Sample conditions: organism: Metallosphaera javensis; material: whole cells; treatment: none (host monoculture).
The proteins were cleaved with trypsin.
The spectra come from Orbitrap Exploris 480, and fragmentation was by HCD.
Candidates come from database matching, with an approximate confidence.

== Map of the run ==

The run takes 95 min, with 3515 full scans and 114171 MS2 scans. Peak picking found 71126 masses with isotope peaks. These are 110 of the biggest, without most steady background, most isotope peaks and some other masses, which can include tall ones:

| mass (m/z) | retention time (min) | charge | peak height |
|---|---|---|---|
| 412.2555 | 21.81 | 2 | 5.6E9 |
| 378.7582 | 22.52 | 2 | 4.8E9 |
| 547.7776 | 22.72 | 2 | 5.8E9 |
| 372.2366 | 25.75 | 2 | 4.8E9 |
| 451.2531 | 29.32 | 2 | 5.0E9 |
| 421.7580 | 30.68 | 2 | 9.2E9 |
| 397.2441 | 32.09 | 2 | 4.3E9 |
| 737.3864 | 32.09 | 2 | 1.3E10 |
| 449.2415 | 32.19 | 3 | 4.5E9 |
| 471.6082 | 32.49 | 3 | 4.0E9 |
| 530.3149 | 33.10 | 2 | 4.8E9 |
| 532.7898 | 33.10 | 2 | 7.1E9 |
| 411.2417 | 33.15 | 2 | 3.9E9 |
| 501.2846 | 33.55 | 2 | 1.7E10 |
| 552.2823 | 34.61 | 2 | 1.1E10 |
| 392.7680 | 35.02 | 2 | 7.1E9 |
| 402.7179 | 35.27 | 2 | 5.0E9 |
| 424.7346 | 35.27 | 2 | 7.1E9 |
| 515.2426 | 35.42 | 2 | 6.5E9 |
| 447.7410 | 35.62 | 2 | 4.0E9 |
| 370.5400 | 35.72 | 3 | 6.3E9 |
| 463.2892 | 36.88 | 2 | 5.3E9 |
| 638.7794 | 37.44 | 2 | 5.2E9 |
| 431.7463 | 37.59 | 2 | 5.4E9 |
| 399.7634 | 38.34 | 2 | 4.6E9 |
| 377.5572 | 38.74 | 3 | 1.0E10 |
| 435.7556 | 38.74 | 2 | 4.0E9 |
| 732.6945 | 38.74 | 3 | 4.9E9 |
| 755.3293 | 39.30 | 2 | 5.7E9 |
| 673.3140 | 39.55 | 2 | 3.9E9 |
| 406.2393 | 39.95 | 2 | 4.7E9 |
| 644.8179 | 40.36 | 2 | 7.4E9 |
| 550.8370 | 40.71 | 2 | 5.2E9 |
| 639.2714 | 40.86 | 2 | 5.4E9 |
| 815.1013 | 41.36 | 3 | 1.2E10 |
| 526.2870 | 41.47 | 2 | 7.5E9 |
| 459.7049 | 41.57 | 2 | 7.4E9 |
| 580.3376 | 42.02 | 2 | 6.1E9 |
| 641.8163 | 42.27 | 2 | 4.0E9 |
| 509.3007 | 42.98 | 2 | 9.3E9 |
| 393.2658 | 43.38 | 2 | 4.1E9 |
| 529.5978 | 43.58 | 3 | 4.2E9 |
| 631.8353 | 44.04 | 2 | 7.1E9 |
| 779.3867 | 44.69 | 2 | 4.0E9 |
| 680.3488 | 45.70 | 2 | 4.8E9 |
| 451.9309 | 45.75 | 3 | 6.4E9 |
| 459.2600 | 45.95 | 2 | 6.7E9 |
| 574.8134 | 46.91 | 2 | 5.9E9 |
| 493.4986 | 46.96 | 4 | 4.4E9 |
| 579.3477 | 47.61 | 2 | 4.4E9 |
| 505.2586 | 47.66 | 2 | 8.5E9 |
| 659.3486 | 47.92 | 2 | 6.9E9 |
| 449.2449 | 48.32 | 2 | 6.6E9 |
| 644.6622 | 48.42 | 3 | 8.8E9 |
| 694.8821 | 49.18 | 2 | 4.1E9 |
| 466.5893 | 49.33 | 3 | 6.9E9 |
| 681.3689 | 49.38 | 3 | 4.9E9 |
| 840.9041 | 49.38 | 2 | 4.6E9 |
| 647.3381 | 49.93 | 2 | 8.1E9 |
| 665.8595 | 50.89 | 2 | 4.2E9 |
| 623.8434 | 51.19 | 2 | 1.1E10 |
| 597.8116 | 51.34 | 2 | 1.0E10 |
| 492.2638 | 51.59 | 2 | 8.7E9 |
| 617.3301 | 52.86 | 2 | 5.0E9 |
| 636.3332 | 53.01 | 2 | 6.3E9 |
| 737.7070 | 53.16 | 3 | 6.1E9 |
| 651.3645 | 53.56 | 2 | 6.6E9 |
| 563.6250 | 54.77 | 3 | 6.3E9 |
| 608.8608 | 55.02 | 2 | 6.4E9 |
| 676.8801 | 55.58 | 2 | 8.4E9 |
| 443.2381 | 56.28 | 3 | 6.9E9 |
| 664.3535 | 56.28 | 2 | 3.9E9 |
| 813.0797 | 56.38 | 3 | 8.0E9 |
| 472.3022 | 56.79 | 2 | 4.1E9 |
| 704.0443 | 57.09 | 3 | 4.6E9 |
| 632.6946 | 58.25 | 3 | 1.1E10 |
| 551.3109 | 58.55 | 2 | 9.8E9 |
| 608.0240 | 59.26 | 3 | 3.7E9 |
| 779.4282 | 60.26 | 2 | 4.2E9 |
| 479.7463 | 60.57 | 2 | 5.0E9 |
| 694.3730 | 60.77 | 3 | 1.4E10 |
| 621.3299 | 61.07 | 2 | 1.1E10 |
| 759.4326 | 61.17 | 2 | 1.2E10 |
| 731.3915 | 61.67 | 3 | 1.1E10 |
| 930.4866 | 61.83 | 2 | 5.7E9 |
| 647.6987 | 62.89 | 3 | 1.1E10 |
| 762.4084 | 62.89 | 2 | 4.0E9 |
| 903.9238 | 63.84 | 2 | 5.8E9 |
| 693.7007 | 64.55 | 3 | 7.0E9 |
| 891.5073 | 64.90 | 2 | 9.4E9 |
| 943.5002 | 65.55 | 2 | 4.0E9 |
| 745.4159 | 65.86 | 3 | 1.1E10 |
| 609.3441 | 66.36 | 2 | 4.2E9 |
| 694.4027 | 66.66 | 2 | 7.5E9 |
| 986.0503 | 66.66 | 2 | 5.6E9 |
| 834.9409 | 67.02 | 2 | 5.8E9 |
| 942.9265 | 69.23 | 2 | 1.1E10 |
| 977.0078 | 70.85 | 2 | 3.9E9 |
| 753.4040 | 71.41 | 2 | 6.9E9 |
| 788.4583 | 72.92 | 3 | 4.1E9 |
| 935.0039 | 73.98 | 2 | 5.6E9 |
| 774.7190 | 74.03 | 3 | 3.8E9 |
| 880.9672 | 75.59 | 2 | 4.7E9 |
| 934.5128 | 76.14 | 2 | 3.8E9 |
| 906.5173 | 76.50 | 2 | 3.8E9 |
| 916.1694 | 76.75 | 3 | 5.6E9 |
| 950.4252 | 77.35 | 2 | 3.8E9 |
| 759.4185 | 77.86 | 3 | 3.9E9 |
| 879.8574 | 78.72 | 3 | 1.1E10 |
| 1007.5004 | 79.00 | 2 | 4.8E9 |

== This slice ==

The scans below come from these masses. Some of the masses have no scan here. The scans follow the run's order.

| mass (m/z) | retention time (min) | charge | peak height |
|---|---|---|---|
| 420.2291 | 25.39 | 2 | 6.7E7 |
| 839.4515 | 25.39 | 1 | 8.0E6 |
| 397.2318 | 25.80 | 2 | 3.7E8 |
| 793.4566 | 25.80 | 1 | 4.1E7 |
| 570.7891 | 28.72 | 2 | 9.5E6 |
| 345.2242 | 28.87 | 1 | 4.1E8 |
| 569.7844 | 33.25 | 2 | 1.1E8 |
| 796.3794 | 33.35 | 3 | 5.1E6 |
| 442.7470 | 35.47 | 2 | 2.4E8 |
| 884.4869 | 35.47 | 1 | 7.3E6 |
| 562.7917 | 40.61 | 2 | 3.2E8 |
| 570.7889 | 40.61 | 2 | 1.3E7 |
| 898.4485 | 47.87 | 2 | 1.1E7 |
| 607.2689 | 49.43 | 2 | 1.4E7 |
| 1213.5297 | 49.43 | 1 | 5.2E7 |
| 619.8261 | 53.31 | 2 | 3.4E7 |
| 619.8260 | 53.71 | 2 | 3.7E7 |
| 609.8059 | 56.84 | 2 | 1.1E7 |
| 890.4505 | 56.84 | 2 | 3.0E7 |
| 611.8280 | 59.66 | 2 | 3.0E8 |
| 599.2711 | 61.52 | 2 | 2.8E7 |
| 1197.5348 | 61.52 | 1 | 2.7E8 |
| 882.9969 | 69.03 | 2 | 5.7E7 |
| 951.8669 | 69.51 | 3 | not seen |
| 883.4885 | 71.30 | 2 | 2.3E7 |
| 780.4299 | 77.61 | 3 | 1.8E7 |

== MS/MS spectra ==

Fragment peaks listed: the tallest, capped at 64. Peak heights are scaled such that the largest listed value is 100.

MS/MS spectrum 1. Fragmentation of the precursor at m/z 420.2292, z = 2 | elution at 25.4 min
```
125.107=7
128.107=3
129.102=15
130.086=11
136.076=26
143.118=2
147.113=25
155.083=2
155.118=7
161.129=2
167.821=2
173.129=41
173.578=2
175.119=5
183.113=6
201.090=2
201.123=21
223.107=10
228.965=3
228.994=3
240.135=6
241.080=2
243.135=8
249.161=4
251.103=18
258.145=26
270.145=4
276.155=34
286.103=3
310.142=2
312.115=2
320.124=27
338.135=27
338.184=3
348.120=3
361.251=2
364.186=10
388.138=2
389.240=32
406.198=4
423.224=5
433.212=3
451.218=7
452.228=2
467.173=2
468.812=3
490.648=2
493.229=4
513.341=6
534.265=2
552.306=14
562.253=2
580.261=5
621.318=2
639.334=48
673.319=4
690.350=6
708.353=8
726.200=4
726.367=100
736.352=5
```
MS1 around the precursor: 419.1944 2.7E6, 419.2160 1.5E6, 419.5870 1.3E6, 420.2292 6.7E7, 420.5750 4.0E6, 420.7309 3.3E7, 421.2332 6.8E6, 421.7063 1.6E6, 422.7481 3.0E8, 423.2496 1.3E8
Peptide: LSSYLEK
Probability: 95%
Peaks accounted for: {"147.113": "y_1", "276.155": "y_2", "389.240": "y_3", "552.306": "y_4", "639.334": "y_5", "726.367": "y_6", "201.123": "b_2", "451.218": "b_4", "129.102": "y_1-18", "130.086": "y_1-17", "258.145": "y_2-18", "621.318": "y_5-18", "708.353": "y_6-18", "183.113": "b_2-18", "270.145": "b_3-18", "433.212": "b_4-18", "173.129": "a_2", "423.224": "a_4", "223.107": "internal-SY-28", "243.135": "internal-LE", "251.103": "internal-SY", "320.124": "internal-SSY-18", "338.135": "internal-SSY", "364.186": "internal-SYL", "406.198": "internal-YLE", "493.229": "internal-SYLE", "136.076": "Y immonium"}

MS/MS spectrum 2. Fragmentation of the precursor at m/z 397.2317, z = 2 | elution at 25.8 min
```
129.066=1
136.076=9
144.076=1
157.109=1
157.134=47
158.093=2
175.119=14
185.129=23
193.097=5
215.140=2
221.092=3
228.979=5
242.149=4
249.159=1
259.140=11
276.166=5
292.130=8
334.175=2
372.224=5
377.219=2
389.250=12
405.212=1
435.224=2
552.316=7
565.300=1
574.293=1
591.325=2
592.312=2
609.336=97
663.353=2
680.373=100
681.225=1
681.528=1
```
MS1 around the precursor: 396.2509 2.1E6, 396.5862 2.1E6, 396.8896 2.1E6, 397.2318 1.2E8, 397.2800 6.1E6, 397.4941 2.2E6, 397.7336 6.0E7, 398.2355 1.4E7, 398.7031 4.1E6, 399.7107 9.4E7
Peptide: IAGYITR
Probability: 95%
Peaks accounted for: {"175.119": "y_1", "276.166": "y_2", "389.250": "y_3", "552.316": "y_4", "609.336": "y_5", "680.373": "y_6", "185.129": "b_2", "242.149": "b_3", "405.212": "b_4", "157.109": "y_1-18", "158.093": "y_1-17", "259.140": "y_2-17", "372.224": "y_3-17", "591.325": "y_5-18", "592.312": "y_5-17", "157.134": "a_2", "377.219": "a_4", "129.066": "internal-AG", "193.097": "internal-GY-28", "215.140": "internal-IT", "221.092": "internal-GY", "292.130": "internal-AGY", "334.175": "internal-GYI", "435.224": "internal-GYIT", "136.076": "Y immonium"}

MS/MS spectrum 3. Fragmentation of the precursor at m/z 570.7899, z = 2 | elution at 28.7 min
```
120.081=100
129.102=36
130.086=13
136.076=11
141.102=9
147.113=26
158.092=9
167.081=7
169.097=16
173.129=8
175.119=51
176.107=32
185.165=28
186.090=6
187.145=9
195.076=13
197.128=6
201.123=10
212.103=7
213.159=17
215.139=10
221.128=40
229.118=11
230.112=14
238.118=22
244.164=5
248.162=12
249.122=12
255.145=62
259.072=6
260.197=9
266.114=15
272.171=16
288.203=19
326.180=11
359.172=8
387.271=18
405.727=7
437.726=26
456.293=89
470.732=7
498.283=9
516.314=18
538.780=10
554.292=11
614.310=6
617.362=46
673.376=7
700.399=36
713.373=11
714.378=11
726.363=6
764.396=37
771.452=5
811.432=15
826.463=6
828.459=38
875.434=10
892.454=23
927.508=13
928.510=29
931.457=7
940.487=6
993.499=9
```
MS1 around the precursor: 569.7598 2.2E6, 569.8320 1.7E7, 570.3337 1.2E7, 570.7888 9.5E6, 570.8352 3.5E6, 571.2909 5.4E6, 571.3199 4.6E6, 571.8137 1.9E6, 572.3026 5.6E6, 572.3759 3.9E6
Peptide: FTQM[Oxidation]TEVLR
Probability: 99%
Peaks accounted for: {"175.119": "y_1", "288.203": "y_2", "387.271": "y_3", "516.314": "y_4", "617.362": "y_5", "764.396": "y_6", "892.454": "y_7", "993.499": "y_8", "249.122": "b_2", "158.092": "y_1-17", "700.399": "y_6-64", "828.459": "y_7-64", "875.434": "y_7-17", "437.726": "y_7-18(2+)", "359.172": "b_3-18", "221.128": "a_2", "120.081": "F immonium"}

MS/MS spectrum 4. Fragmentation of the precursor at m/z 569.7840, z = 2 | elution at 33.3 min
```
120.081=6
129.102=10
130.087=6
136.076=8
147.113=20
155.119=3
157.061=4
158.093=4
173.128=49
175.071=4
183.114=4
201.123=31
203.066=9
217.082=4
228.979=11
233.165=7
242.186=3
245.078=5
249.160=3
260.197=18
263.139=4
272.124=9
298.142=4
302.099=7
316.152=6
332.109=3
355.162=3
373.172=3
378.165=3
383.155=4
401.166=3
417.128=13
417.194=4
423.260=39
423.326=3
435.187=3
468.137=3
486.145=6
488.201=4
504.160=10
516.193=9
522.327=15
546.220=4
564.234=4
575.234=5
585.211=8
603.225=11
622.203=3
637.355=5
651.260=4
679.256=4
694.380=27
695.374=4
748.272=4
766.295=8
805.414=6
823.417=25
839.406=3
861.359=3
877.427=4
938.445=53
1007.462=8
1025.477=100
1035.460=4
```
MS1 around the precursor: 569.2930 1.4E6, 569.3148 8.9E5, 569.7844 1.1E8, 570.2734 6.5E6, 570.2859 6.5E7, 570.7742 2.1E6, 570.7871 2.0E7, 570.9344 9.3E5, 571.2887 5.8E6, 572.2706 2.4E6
Peptide: ISDEGDVYLK
Probability: 99%
Peaks accounted for: {"147.113": "y_1", "260.197": "y_2", "423.260": "y_3", "522.327": "y_4", "637.355": "y_5", "694.380": "y_6", "823.417": "y_7", "938.445": "y_8", "1025.477": "y_9", "201.123": "b_2", "316.152": "b_3", "129.102": "y_1-18", "130.087": "y_1-17", "242.186": "y_2-18", "805.414": "y_7-18", "1007.462": "y_9-18", "183.114": "b_2-18", "298.142": "b_3-18", "861.359": "b_8-18", "173.128": "a_2", "175.071": "internal-SD-28", "203.066": "internal-SD", "217.082": "internal-DE-28", "245.078": "internal-DE", "263.139": "internal-VY", "272.124": "internal-GDV", "302.099": "internal-DEG", "332.109": "internal-SDE", "378.165": "internal-DVY", "401.166": "internal-EGDV", "417.128": "internal-DEGD", "435.187": "internal-GDVY", "136.076": "Y immonium"}

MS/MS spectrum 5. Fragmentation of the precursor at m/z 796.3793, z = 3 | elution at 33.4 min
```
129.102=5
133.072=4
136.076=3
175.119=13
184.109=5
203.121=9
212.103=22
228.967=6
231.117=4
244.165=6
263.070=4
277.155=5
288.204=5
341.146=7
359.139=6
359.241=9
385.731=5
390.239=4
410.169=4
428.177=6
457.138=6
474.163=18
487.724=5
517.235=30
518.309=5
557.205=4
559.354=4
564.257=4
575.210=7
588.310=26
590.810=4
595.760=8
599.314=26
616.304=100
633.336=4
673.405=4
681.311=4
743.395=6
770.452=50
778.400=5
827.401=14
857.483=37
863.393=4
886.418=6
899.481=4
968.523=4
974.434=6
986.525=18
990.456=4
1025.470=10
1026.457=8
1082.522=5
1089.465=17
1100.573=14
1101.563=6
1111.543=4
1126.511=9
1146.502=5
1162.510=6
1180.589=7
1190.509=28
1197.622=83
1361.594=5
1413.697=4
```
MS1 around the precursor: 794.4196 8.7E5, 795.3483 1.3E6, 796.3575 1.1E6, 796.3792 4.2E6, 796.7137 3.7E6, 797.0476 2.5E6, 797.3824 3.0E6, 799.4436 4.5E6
Peptide: KGS[Formyl]SEVPNM[Oxidation]DTPNESPNSLALR
Probability: 45%
Close rivals: KGSS[Formyl]EVPNM[Oxidation]DTPNESPNSLALR - 40%
Localization is not certain.
Peaks accounted for, assuming the first: {"175.119": "y_1", "288.204": "y_2", "359.241": "y_3", "559.354": "y_5", "673.405": "y_6", "770.452": "y_7", "385.731": "y_7(2+)", "857.483": "y_8", "986.525": "y_9", "1100.573": "y_10", "1197.622": "y_11", "599.314": "y_11(2+)", "1413.697": "y_13", "886.418": "y_16(2+)", "517.235": "b_5", "616.304": "b_6", "827.401": "b_8", "974.434": "b_9", "487.724": "b_9(2+)", "1089.465": "b_10", "1190.509": "b_11", "595.760": "b_11(2+)", "968.523": "y_9-18", "1180.589": "y_11-17", "590.810": "y_11-17(2+)", "1126.511": "b_11-64", "1162.510": "a_11", "184.109": "internal-PN-28", "212.103": "internal-PN", "263.070": "internal-M[Oxidation]D", "341.146": "internal-PNE", "359.139": "internal-PNM[Oxidation]", "428.177": "internal-DTPN", "474.163": "internal-PNM[Oxidation]D"}

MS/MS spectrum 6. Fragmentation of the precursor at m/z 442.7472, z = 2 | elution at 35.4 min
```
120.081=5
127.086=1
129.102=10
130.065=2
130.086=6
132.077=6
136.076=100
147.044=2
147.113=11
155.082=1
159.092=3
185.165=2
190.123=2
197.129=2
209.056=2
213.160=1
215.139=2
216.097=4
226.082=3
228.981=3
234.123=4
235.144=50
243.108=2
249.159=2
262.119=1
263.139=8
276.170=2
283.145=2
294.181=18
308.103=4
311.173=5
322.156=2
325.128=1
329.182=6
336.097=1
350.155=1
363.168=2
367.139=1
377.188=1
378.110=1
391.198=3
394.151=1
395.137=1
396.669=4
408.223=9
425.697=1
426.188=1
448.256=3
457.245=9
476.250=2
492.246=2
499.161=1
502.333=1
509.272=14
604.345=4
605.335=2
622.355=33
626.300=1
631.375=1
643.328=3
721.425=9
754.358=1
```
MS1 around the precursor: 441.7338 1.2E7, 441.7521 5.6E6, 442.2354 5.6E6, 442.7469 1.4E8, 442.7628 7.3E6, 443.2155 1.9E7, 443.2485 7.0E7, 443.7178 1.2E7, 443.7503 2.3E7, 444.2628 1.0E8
Peptide: YVLTNFK
Probability: 99%
Peaks accounted for: {"147.113": "y_1", "294.181": "y_2", "408.223": "y_3", "509.272": "y_4", "622.355": "y_5", "721.425": "y_6", "263.139": "b_2", "129.102": "y_1-18", "130.086": "y_1-17", "276.170": "y_2-18", "391.198": "y_3-17", "492.246": "y_4-17", "604.345": "y_5-18", "605.335": "y_5-17", "235.144": "a_2", "185.165": "internal-VL-28", "197.129": "internal-LT-18", "213.160": "internal-VL", "215.139": "internal-LT", "216.097": "internal-TN", "234.123": "internal-NF-28", "262.119": "internal-NF", "311.173": "internal-LTN-18", "329.182": "internal-LTN", "363.168": "internal-TNF", "476.250": "internal-LTNF", "120.081": "F immonium", "136.076": "Y immonium"}

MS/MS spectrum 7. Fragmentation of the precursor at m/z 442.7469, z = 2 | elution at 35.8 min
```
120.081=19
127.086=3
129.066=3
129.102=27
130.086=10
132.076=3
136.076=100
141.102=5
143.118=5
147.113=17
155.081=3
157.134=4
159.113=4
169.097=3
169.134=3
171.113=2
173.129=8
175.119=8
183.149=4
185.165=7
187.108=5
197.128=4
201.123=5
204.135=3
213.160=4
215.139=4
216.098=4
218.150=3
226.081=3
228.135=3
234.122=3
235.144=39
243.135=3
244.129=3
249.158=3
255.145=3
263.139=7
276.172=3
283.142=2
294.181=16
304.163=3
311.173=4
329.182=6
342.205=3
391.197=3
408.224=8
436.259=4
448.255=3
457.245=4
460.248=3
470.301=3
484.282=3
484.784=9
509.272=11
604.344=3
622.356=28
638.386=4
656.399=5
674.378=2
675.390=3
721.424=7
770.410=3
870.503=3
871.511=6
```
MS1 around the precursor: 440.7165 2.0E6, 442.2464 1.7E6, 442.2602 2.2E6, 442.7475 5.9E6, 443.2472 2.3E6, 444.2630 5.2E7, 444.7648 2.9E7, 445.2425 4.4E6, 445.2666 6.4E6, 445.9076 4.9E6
Same precursor as scan 6 and at about the same time. Recurring here: that scan's b_2, y_1, y_2, y_3, y_4, y_5 and y_6.
Peptide: YVLTNFK
Probability: 99%
Peaks accounted for: {"147.113": "y_1", "294.181": "y_2", "408.224": "y_3", "509.272": "y_4", "622.356": "y_5", "721.424": "y_6", "263.139": "b_2", "129.102": "y_1-18", "130.086": "y_1-17", "276.172": "y_2-18", "391.197": "y_3-17", "604.344": "y_5-18", "235.144": "a_2", "185.165": "internal-VL-28", "197.128": "internal-LT-18", "213.160": "internal-VL", "215.139": "internal-LT", "216.098": "internal-TN", "311.173": "internal-LTN-18", "329.182": "internal-LTN", "120.081": "F immonium", "136.076": "Y immonium"}

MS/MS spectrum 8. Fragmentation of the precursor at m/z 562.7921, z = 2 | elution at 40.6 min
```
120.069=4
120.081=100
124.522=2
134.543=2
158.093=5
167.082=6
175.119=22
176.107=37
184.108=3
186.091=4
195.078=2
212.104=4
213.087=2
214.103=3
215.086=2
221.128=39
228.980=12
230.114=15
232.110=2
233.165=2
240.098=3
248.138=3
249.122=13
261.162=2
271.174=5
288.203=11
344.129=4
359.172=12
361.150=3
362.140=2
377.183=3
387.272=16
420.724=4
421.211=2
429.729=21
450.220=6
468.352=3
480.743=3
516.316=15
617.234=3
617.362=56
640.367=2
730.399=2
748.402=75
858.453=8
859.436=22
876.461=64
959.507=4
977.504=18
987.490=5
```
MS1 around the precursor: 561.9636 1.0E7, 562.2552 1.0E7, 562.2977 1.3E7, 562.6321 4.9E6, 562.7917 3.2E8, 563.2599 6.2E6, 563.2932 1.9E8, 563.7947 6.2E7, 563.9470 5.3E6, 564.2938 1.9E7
Against scan 3, the neutral mass is about 16.00 Da lighter. Recurring here: scan 3's b_2, y_1, y_2, y_3, y_4 and y_5. Moved by the same mass: that scan's y_6 to 748.402, y_7 to 876.461, y_8 to 977.504.
Peptide: FTQMTEVLR
Probability: 99%
Peaks accounted for: {"175.119": "y_1", "288.203": "y_2", "387.272": "y_3", "516.316": "y_4", "617.362": "y_5", "748.402": "y_6", "876.461": "y_7", "977.504": "y_8", "249.122": "b_2", "377.183": "b_3", "158.093": "y_1-17", "271.174": "y_2-17", "730.399": "y_6-18", "858.453": "y_7-18", "859.436": "y_7-17", "429.729": "y_7-18(2+)", "959.507": "y_8-18", "480.743": "y_8-17(2+)", "359.172": "b_3-18", "221.128": "a_2", "212.104": "internal-TQ-18", "230.114": "internal-TQ", "344.129": "internal-MTE-18", "362.140": "internal-MTE", "120.081": "F immonium"}

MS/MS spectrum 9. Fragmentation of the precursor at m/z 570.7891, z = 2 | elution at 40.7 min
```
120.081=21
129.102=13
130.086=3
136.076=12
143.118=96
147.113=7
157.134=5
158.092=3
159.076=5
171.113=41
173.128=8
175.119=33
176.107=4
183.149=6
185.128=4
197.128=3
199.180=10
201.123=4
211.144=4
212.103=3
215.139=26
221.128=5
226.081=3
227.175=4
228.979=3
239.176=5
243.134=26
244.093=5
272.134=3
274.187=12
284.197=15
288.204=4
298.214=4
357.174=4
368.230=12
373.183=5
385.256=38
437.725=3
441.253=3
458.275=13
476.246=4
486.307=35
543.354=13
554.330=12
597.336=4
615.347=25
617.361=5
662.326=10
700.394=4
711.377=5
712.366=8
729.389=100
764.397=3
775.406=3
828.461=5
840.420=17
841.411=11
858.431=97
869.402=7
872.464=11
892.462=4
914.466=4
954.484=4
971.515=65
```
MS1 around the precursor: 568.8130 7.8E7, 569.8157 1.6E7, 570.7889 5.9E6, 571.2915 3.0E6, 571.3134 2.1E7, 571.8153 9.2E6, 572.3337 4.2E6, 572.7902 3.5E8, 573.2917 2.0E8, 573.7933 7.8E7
Same precursor as scan 3, but 12 min later. The peaks in common include that scan's y_1, y_2, y_5, y_6 and y_7.
Peptide: FTQM[Oxidation]TEVLR
Probability: 90%
Peaks accounted for: {"175.119": "y_1", "288.204": "y_2", "617.361": "y_5", "764.397": "y_6", "892.462": "y_7", "158.092": "y_1-17", "828.461": "y_7-64", "437.725": "y_7-18(2+)", "221.128": "a_2", "120.081": "F immonium"}

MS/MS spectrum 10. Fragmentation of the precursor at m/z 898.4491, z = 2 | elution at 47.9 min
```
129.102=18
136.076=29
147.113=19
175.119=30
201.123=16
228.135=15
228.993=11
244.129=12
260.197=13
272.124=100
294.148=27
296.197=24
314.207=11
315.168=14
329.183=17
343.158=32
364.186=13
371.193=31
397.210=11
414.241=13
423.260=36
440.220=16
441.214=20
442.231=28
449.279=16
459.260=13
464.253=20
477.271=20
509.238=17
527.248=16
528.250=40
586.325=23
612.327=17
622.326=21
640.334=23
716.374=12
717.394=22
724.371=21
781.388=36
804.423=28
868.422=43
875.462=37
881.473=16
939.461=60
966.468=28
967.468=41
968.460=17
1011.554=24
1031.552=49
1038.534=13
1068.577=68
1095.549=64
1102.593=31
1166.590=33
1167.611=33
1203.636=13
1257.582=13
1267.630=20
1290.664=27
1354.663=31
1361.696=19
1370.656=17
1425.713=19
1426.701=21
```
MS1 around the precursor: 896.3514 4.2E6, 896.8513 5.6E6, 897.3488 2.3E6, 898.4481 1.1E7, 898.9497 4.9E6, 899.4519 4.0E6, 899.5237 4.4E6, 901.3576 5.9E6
Peptide: GDVVASTAGVASGPVSFM[Oxidation]K
Probability: 99%
Peaks accounted for: {"147.113": "y_1", "294.148": "y_2", "441.214": "y_3", "528.250": "y_4", "724.371": "y_6", "781.388": "y_7", "868.422": "y_8", "939.461": "y_9", "1038.534": "y_10", "1095.549": "y_11", "1166.590": "y_12", "1267.630": "y_13", "1354.663": "y_14", "1425.713": "y_15", "272.124": "b_3", "371.193": "b_4", "442.231": "b_5", "129.102": "y_1-18", "464.253": "y_4-64", "717.394": "y_7-64", "804.423": "y_8-64", "875.462": "y_9-64", "1031.552": "y_11-64", "1102.593": "y_12-64", "1203.636": "y_13-64", "1290.664": "y_14-64", "244.129": "a_3", "228.135": "internal-AGV", "315.168": "internal-GVAS", "329.183": "internal-TAGV"}

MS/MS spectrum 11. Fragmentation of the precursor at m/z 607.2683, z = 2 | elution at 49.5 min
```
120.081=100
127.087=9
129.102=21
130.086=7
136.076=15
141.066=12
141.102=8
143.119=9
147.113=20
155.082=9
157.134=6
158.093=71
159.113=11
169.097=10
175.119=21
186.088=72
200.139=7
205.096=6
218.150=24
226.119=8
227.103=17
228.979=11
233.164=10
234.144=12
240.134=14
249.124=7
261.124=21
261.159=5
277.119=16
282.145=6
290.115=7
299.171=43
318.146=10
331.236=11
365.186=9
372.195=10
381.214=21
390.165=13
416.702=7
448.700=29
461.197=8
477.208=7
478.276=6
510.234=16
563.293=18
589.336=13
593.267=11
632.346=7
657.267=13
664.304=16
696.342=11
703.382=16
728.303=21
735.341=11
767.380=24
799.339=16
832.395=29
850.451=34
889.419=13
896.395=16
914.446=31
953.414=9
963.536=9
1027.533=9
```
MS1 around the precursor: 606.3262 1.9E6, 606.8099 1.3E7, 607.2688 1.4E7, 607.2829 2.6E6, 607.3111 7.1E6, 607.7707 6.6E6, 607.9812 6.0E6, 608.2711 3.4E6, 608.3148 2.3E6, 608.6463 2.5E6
Peptide: [Acetyl]-AFGPAAM[Oxidation]GYDR
Probability: 99%
Peaks accounted for: {"175.119": "y_1", "510.234": "y_4", "657.267": "y_5", "728.303": "y_6", "799.339": "y_7", "896.395": "y_8", "448.700": "y_8(2+)", "953.414": "y_9", "477.208": "y_9(2+)", "261.124": "b_2", "318.146": "b_3", "158.093": "y_1-17", "593.267": "y_5-64", "664.304": "y_6-64", "735.341": "y_7-64", "832.395": "y_8-64", "416.702": "y_8-64(2+)", "889.419": "y_9-64", "226.119": "internal-GPA", "240.134": "internal-PAA", "290.115": "internal-AAM[Oxidation]", "120.081": "F immonium", "136.076": "Y immonium"}

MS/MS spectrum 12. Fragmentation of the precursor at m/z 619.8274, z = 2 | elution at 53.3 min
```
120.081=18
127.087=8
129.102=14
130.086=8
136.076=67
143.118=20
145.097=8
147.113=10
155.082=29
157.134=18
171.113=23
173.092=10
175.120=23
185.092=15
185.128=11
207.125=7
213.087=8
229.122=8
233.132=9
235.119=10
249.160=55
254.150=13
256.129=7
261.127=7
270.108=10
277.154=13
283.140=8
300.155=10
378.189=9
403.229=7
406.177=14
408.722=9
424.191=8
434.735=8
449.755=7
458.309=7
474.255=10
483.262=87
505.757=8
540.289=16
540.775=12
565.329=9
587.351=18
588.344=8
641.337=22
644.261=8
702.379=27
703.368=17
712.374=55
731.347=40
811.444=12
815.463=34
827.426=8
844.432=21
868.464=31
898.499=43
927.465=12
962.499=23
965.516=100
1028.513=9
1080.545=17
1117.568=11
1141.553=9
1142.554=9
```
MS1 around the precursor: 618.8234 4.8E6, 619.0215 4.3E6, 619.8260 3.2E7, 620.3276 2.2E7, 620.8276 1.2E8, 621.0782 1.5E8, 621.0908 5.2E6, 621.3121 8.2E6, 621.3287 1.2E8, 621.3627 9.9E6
Peptide: YIM[Oxidation]LDEVIAR
Probability: 99%
Peaks accounted for: {"175.120": "y_1", "458.309": "y_4", "587.351": "y_5", "702.379": "y_6", "815.463": "y_7", "962.499": "y_8", "277.154": "b_2", "424.191": "b_3", "898.499": "y_8-64", "406.177": "b_3-18", "249.160": "a_2", "136.076": "Y immonium"}

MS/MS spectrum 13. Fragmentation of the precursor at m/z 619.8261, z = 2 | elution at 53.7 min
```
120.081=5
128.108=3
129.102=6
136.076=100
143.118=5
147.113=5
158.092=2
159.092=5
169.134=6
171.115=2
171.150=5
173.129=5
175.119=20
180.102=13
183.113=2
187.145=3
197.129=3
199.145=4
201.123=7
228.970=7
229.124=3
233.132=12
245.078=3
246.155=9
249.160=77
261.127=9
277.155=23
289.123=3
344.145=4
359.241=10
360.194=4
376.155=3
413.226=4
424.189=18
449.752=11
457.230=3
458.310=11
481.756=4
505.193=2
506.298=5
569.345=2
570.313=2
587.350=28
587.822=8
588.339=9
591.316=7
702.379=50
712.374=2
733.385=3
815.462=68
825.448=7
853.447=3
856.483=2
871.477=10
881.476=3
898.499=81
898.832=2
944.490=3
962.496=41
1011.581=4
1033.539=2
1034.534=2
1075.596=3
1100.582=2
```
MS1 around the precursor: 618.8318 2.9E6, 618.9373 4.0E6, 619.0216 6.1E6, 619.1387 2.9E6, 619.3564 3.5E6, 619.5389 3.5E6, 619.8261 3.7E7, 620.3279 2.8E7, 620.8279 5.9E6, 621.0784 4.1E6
Same precursor as scan 12 and at about the same time. Shared peaks include scan 12's b_2, b_3, y_1, y_4, y_5, y_6, y_7 and y_8.
Peptide: YIM[Oxidation]LDEVIAR
Probability: 99%
Peaks accounted for: {"175.119": "y_1", "246.155": "y_2", "359.241": "y_3", "458.310": "y_4", "587.350": "y_5", "702.379": "y_6", "815.462": "y_7", "962.496": "y_8", "481.756": "y_8(2+)", "277.155": "b_2", "424.189": "b_3", "158.092": "y_1-17", "569.345": "y_5-18", "898.499": "y_8-64", "944.490": "y_8-18", "449.752": "y_8-64(2+)", "1011.581": "y_9-64", "360.194": "b_3-64", "249.160": "a_2", "233.132": "internal-IM[Oxidation]-28", "245.078": "internal-DE", "261.127": "internal-IM[Oxidation]", "344.145": "internal-DEV", "376.155": "internal-M[Oxidation]LD", "457.230": "internal-LDEV", "505.193": "internal-M[Oxidation]LDE", "136.076": "Y immonium"}

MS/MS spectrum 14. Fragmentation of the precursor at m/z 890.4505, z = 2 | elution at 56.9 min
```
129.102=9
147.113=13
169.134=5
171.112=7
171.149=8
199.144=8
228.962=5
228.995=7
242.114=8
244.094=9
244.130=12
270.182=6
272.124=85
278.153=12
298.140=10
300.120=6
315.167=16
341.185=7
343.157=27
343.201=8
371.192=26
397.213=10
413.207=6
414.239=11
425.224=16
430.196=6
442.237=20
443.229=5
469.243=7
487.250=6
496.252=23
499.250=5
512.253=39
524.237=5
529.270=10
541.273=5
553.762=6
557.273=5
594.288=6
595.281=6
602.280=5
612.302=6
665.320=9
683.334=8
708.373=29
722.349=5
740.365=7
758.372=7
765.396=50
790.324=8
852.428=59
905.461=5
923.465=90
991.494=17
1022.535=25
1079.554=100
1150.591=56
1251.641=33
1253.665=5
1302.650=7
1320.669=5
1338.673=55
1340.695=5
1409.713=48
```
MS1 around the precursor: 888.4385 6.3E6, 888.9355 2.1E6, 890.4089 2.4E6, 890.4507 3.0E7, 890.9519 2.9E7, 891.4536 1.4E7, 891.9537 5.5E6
Compared with scan 10, the neutral mass is about 16.00 Da lighter. Shared peaks include that scan's b_3, b_4 and y_1. Moved by the same mass: scan 10's y_2 to 278.153, y_3 to 425.224, y_4 to 512.253, y_6 to 708.373, y_7 to 765.396.
Peptide: GDVVASTAGVASGPVSFMK
Probability: 99%
Peaks accounted for: {"147.113": "y_1", "278.153": "y_2", "425.224": "y_3", "512.253": "y_4", "708.373": "y_6", "765.396": "y_7", "852.428": "y_8", "923.465": "y_9", "1022.535": "y_10", "1079.554": "y_11", "1150.591": "y_12", "1251.641": "y_13", "1338.673": "y_14", "1409.713": "y_15", "272.124": "b_3", "371.192": "b_4", "758.372": "b_9", "129.102": "y_1-18", "905.461": "y_9-18", "1320.669": "y_14-18", "612.302": "b_7-18", "683.334": "b_8-18", "740.365": "b_9-18", "244.130": "a_3", "171.112": "internal-VA", "171.149": "internal-VV-28", "199.144": "internal-VV", "242.114": "internal-SGP", "270.182": "internal-VVA", "315.167": "internal-GVAS"}

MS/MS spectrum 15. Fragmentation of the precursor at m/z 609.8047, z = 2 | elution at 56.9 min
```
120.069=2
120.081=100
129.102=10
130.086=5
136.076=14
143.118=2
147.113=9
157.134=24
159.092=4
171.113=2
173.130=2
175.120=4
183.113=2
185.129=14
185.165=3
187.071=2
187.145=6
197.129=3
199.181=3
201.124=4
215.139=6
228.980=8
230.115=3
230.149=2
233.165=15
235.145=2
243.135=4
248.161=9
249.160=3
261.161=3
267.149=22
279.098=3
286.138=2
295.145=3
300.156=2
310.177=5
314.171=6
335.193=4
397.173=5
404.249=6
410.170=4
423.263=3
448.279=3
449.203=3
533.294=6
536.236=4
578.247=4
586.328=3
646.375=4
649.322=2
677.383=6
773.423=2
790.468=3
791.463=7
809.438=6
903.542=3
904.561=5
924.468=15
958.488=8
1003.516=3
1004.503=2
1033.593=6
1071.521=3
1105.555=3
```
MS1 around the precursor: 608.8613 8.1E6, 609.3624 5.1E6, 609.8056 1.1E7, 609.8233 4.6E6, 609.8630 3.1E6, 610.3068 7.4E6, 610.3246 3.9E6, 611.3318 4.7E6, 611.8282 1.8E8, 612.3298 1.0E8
Peptide: FFDYVE[Methyl]GVTK
Probability: 50%
Peaks accounted for: {"147.113": "y_1", "248.161": "y_2", "404.249": "y_4", "646.375": "y_6", "809.438": "y_7", "924.468": "y_8", "1071.521": "y_9", "295.145": "b_2", "410.170": "b_3", "129.102": "y_1-18", "130.086": "y_1-17", "230.149": "y_2-18", "267.149": "a_2", "173.130": "internal-VT-28", "183.113": "internal-VT-18", "201.124": "internal-VT", "215.139": "internal-VE[Methyl]-28", "243.135": "internal-VE[Methyl]", "279.098": "internal-DY", "300.156": "internal-VE[Methyl]G", "120.081": "F immonium", "136.076": "Y immonium"}

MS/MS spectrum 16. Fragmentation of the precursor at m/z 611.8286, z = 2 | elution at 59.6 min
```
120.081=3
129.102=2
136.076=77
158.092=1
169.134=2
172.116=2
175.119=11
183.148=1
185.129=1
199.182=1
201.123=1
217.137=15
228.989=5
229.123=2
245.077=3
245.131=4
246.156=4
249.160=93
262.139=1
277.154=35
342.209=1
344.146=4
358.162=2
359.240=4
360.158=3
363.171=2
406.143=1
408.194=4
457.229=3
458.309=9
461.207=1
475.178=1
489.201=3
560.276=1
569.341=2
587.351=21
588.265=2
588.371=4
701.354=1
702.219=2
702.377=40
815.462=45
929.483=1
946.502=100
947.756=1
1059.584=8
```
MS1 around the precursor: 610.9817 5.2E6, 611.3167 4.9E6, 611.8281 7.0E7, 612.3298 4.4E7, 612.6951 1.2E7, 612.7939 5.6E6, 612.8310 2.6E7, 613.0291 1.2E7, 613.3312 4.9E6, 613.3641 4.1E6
Compared with scan 13, the neutral mass is about 15.99 Da lighter. Shared peaks include that scan's b_2, y_1, y_2, y_3, y_4, y_5, y_6 and y_7. Shifted by that mass: scan 13's b_3 to 408.194, y_8 to 946.502.
Peptide: YIMLDEVIAR
Probability: 99%
Peaks accounted for: {"175.119": "y_1", "246.156": "y_2", "359.240": "y_3", "458.309": "y_4", "587.351": "y_5", "702.377": "y_6", "815.462": "y_7", "946.502": "y_8", "1059.584": "y_9", "277.154": "b_2", "408.194": "b_3", "158.092": "y_1-17", "342.209": "y_3-17", "569.341": "y_5-18", "929.483": "y_8-17", "249.160": "a_2", "185.129": "internal-IA", "217.137": "internal-IM-28", "245.077": "internal-DE", "245.131": "internal-IM", "344.146": "internal-DEV", "358.162": "internal-LDE", "360.158": "internal-MLD", "457.229": "internal-LDEV", "489.201": "internal-MLDE", "136.076": "Y immonium"}

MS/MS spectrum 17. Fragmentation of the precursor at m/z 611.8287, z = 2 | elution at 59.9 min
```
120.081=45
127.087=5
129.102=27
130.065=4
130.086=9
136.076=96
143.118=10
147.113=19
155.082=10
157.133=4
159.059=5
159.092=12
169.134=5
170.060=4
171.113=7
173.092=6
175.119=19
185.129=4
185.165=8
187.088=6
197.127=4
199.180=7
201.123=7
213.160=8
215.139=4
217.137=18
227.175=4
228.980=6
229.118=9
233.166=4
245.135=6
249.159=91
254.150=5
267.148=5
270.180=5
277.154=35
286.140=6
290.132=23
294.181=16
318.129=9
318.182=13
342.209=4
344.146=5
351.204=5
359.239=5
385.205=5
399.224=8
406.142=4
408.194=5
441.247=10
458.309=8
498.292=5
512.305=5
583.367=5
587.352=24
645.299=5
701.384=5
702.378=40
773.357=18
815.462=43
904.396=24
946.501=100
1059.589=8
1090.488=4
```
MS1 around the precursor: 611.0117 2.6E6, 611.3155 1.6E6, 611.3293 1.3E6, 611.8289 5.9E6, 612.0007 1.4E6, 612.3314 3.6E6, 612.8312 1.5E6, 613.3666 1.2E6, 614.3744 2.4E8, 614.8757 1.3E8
The same precursor as scan 16 and at about the same time. Recurring here: scan 16's y_1, y_3, y_4, y_5, y_6, y_7, y_8 and y_9.
Peptide: YIMLDEVIAR
Probability: 99%
Peaks accounted for: {"175.119": "y_1", "359.239": "y_3", "458.309": "y_4", "587.352": "y_5", "294.181": "y_5(2+)", "702.378": "y_6", "815.462": "y_7", "946.501": "y_8", "1059.589": "y_9", "277.154": "b_2", "408.194": "b_3", "249.159": "a_2", "157.133": "internal-IA-28", "185.129": "internal-IA", "185.165": "internal-VI-28", "201.123": "internal-LD-28", "213.160": "internal-VI", "229.118": "internal-LD", "344.146": "internal-DEV", "136.076": "Y immonium"}

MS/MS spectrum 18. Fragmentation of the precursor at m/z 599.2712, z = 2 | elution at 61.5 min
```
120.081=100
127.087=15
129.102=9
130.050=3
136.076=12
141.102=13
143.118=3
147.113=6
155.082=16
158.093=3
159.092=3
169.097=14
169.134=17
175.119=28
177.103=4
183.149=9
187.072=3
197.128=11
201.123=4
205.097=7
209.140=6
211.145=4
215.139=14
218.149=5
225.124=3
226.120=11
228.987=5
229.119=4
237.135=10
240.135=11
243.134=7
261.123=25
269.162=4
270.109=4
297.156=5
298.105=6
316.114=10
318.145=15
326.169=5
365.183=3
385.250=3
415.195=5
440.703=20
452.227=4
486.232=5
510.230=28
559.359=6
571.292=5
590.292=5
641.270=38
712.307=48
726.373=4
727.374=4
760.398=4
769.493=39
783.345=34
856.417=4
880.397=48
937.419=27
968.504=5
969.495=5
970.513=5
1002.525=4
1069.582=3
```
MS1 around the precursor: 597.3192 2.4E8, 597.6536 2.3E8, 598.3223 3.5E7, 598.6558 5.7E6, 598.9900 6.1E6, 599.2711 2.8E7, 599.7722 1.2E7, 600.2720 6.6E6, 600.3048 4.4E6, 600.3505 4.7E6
Against scan 11, the neutral mass is about 15.99 Da lighter. The peaks in common include scan 11's b_2, b_3, y_1 and y_4. Moved by the same mass, divided by the ion's charge: scan 11's y_5 to 641.270, y_6 to 712.307, y_7 to 783.345, y_8 to 880.397, y_8(2+) to 440.703.
Peptide: [Acetyl]-AFGPAAMGYDR
Probability: 99%
Peaks accounted for: {"175.119": "y_1", "510.230": "y_4", "641.270": "y_5", "712.307": "y_6", "783.345": "y_7", "880.397": "y_8", "440.703": "y_8(2+)", "937.419": "y_9", "261.123": "b_2", "318.145": "b_3", "415.195": "b_4", "486.232": "b_5", "158.093": "y_1-17", "127.087": "internal-GP-28", "141.102": "internal-PA-28", "155.082": "internal-GP", "169.097": "internal-PA", "177.103": "internal-FG-28", "205.097": "internal-FG", "226.120": "internal-GPA", "240.135": "internal-PAA", "297.156": "internal-GPAA", "120.081": "F immonium", "136.076": "Y immonium"}

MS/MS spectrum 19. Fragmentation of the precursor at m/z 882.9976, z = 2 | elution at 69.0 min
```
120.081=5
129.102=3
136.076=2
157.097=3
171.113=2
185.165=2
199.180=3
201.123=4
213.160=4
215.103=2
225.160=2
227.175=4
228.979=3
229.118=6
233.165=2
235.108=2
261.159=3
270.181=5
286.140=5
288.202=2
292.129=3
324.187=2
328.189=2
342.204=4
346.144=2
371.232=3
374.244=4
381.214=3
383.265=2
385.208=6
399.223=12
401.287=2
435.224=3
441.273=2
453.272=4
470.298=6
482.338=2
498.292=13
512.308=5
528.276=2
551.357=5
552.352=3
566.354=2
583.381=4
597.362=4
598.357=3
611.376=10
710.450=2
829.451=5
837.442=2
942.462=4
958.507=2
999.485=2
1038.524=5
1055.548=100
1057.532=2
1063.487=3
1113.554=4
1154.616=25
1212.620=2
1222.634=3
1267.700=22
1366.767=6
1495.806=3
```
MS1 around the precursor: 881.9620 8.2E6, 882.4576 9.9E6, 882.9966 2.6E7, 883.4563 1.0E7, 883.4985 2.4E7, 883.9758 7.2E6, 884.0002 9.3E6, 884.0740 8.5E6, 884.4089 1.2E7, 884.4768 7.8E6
Peptide: LGVEVLVPENGQEIRL
Probability: 99%
Peaks accounted for: {"288.202": "y_2", "401.287": "y_3", "829.451": "y_7", "1055.548": "y_9", "528.276": "y_9(2+)", "1154.616": "y_10", "1267.700": "y_11", "1366.767": "y_12", "1495.806": "y_13", "171.113": "b_2", "270.181": "b_3", "399.223": "b_4", "498.292": "b_5", "611.376": "b_6", "710.450": "b_7", "1038.524": "y_9-17", "381.214": "b_4-18", "371.232": "a_4", "470.298": "a_5", "583.381": "a_6", "129.102": "internal-GV-28", "157.097": "internal-GV", "185.165": "internal-VL-28", "201.123": "internal-VE-28", "213.160": "internal-VL", "229.118": "internal-VE", "286.140": "internal-GVE", "328.189": "internal-VEV", "342.204": "internal-EVL", "385.208": "internal-GVEV", "441.273": "internal-VEVL"}

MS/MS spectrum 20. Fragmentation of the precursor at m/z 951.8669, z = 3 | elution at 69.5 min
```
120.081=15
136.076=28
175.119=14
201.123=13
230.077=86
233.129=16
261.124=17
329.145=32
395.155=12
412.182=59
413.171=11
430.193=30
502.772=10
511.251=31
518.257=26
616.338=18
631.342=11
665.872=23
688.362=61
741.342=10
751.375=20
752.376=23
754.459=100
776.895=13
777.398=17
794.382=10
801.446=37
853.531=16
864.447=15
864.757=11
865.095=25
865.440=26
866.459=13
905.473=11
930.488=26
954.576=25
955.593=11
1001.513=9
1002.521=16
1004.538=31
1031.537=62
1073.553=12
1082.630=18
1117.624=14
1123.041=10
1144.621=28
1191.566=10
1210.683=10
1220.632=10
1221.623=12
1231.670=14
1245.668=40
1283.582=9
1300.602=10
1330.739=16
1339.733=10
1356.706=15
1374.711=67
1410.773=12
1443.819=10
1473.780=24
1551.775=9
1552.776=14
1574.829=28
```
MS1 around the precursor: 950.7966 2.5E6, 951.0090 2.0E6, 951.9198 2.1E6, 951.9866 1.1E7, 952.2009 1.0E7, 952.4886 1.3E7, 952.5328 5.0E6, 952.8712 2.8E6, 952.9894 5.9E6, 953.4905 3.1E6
Peptide: FLTSKAEQVINVIAEQQTVPQIQLR
Probability: 99%
Peaks accounted for: {"175.119": "y_1", "754.459": "y_6", "853.531": "y_7", "954.576": "y_8", "1082.630": "y_9", "1210.683": "y_10", "1339.733": "y_11", "1410.773": "y_12", "905.473": "b_8", "1004.538": "b_9", "502.772": "b_9(2+)", "1117.624": "b_10", "1231.670": "b_11", "616.338": "b_11(2+)", "1330.739": "b_12", "665.872": "b_12(2+)", "1443.819": "b_13", "631.342": "b_6-17", "329.145": "internal-AEQ", "120.081": "F immonium"}

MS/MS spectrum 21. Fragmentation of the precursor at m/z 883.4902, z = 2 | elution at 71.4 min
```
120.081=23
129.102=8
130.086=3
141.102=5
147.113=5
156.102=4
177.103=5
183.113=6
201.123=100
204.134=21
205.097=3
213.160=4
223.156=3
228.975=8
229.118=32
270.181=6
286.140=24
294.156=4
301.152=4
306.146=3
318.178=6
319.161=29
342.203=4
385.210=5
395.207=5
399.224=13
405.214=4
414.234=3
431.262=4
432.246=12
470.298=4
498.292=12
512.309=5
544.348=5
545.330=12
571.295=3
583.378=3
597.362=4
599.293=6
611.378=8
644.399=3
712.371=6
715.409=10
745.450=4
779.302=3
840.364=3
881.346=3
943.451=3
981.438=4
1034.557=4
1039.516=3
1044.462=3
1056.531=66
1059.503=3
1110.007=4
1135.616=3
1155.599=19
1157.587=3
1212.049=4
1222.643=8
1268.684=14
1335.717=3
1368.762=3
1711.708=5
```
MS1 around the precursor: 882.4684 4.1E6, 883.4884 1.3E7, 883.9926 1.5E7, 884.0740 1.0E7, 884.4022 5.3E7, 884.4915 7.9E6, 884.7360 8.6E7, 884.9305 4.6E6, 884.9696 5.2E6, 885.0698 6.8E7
Compared with scan 19, the neutral mass is about 0.99 Da heavier. The peaks in common include that scan's b_3, b_4, b_5 and b_6. Shifted by that mass: scan 19's y_9 to 1056.531, y_10 to 1155.599, y_11 to 1268.684.
Peptide: LGVEVLVPEN[Deamidated]GQEIRL
Probability: 85%
Peaks accounted for: {"715.409": "y_6", "1056.531": "y_9", "1155.599": "y_10", "1268.684": "y_11", "270.181": "b_3", "399.224": "b_4", "498.292": "b_5", "611.378": "b_6", "470.298": "a_5", "583.378": "a_6", "286.140": "internal-GVE", "342.203": "internal-EVL", "385.210": "internal-GVEV"}

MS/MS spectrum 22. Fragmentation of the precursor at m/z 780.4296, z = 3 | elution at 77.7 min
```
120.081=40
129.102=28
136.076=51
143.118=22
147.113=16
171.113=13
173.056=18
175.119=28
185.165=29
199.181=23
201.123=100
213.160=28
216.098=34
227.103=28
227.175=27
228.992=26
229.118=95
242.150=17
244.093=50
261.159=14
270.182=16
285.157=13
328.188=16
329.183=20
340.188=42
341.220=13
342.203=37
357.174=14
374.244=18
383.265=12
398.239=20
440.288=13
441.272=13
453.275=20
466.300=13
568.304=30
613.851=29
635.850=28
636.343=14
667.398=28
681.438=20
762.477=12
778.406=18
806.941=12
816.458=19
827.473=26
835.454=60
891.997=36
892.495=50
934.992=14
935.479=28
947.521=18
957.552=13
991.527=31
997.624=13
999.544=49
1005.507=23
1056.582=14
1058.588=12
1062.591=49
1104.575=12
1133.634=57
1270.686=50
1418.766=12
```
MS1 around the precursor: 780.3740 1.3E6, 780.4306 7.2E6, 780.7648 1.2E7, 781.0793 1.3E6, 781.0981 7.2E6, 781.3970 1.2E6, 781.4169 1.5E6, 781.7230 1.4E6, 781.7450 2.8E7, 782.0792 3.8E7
Peptide: DLISQIGGTALHAGIINFLTER
Probability: 90%
Peaks accounted for: {"175.119": "y_1", "892.495": "y_7", "1062.591": "y_9", "1133.634": "y_10", "1270.686": "y_11", "635.850": "y_11(2+)", "806.941": "y_15(2+)", "835.454": "y_16(2+)", "891.997": "y_17(2+)", "999.544": "y_19(2+)", "229.118": "b_2", "342.203": "b_3", "947.521": "y_18-17(2+)", "201.123": "a_2", "143.118": "internal-IG-28", "171.113": "internal-IG", "199.181": "internal-LI-28", "216.098": "internal-SQ", "227.175": "internal-LI", "242.150": "internal-QI", "261.159": "internal-FL", "329.183": "internal-ISQ", "341.220": "internal-IIN", "398.239": "internal-GIIN", "120.081": "F immonium"}

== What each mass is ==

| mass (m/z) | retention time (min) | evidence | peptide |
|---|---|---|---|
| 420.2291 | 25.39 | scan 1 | LSSYLEK |
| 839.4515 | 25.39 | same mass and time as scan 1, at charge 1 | LSSYLEK |
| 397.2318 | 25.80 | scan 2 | IAGYITR |
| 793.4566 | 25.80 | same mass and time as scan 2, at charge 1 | IAGYITR |
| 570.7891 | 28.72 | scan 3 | FTQM[Oxidation]TEVLR |
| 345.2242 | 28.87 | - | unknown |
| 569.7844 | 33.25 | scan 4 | ISDEGDVYLK |
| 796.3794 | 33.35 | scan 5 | KGS[Formyl]SEVPNM[Oxidation]DTPNESPNSLALR (site uncertain) |
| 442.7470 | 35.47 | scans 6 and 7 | YVLTNFK |
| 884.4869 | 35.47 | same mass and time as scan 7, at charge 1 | YVLTNFK |
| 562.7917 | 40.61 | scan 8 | FTQMTEVLR |
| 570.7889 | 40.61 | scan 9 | FTQM[Oxidation]TEVLR |
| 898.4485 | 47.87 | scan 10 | GDVVASTAGVASGPVSFM[Oxidation]K |
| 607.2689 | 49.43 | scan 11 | [Acetyl]-AFGPAAM[Oxidation]GYDR |
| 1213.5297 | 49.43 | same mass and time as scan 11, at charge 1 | [Acetyl]-AFGPAAM[Oxidation]GYDR |
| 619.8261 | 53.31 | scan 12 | YIM[Oxidation]LDEVIAR |
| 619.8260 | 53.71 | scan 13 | YIM[Oxidation]LDEVIAR |
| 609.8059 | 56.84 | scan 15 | FFDYVE[Methyl]GVTK (uncertain) |
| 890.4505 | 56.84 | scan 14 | GDVVASTAGVASGPVSFMK |
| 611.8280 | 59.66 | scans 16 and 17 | YIMLDEVIAR |
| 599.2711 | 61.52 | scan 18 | [Acetyl]-AFGPAAMGYDR |
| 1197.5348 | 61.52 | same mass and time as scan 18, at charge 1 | [Acetyl]-AFGPAAMGYDR |
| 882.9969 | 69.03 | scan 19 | LGVEVLVPENGQEIRL |
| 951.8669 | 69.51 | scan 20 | FLTSKAEQVINVIAEQQTVPQIQLR |
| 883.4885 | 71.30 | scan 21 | LGVEVLVPEN[Deamidated]GQEIRL |
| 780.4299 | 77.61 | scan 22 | DLISQIGGTALHAGIINFLTER |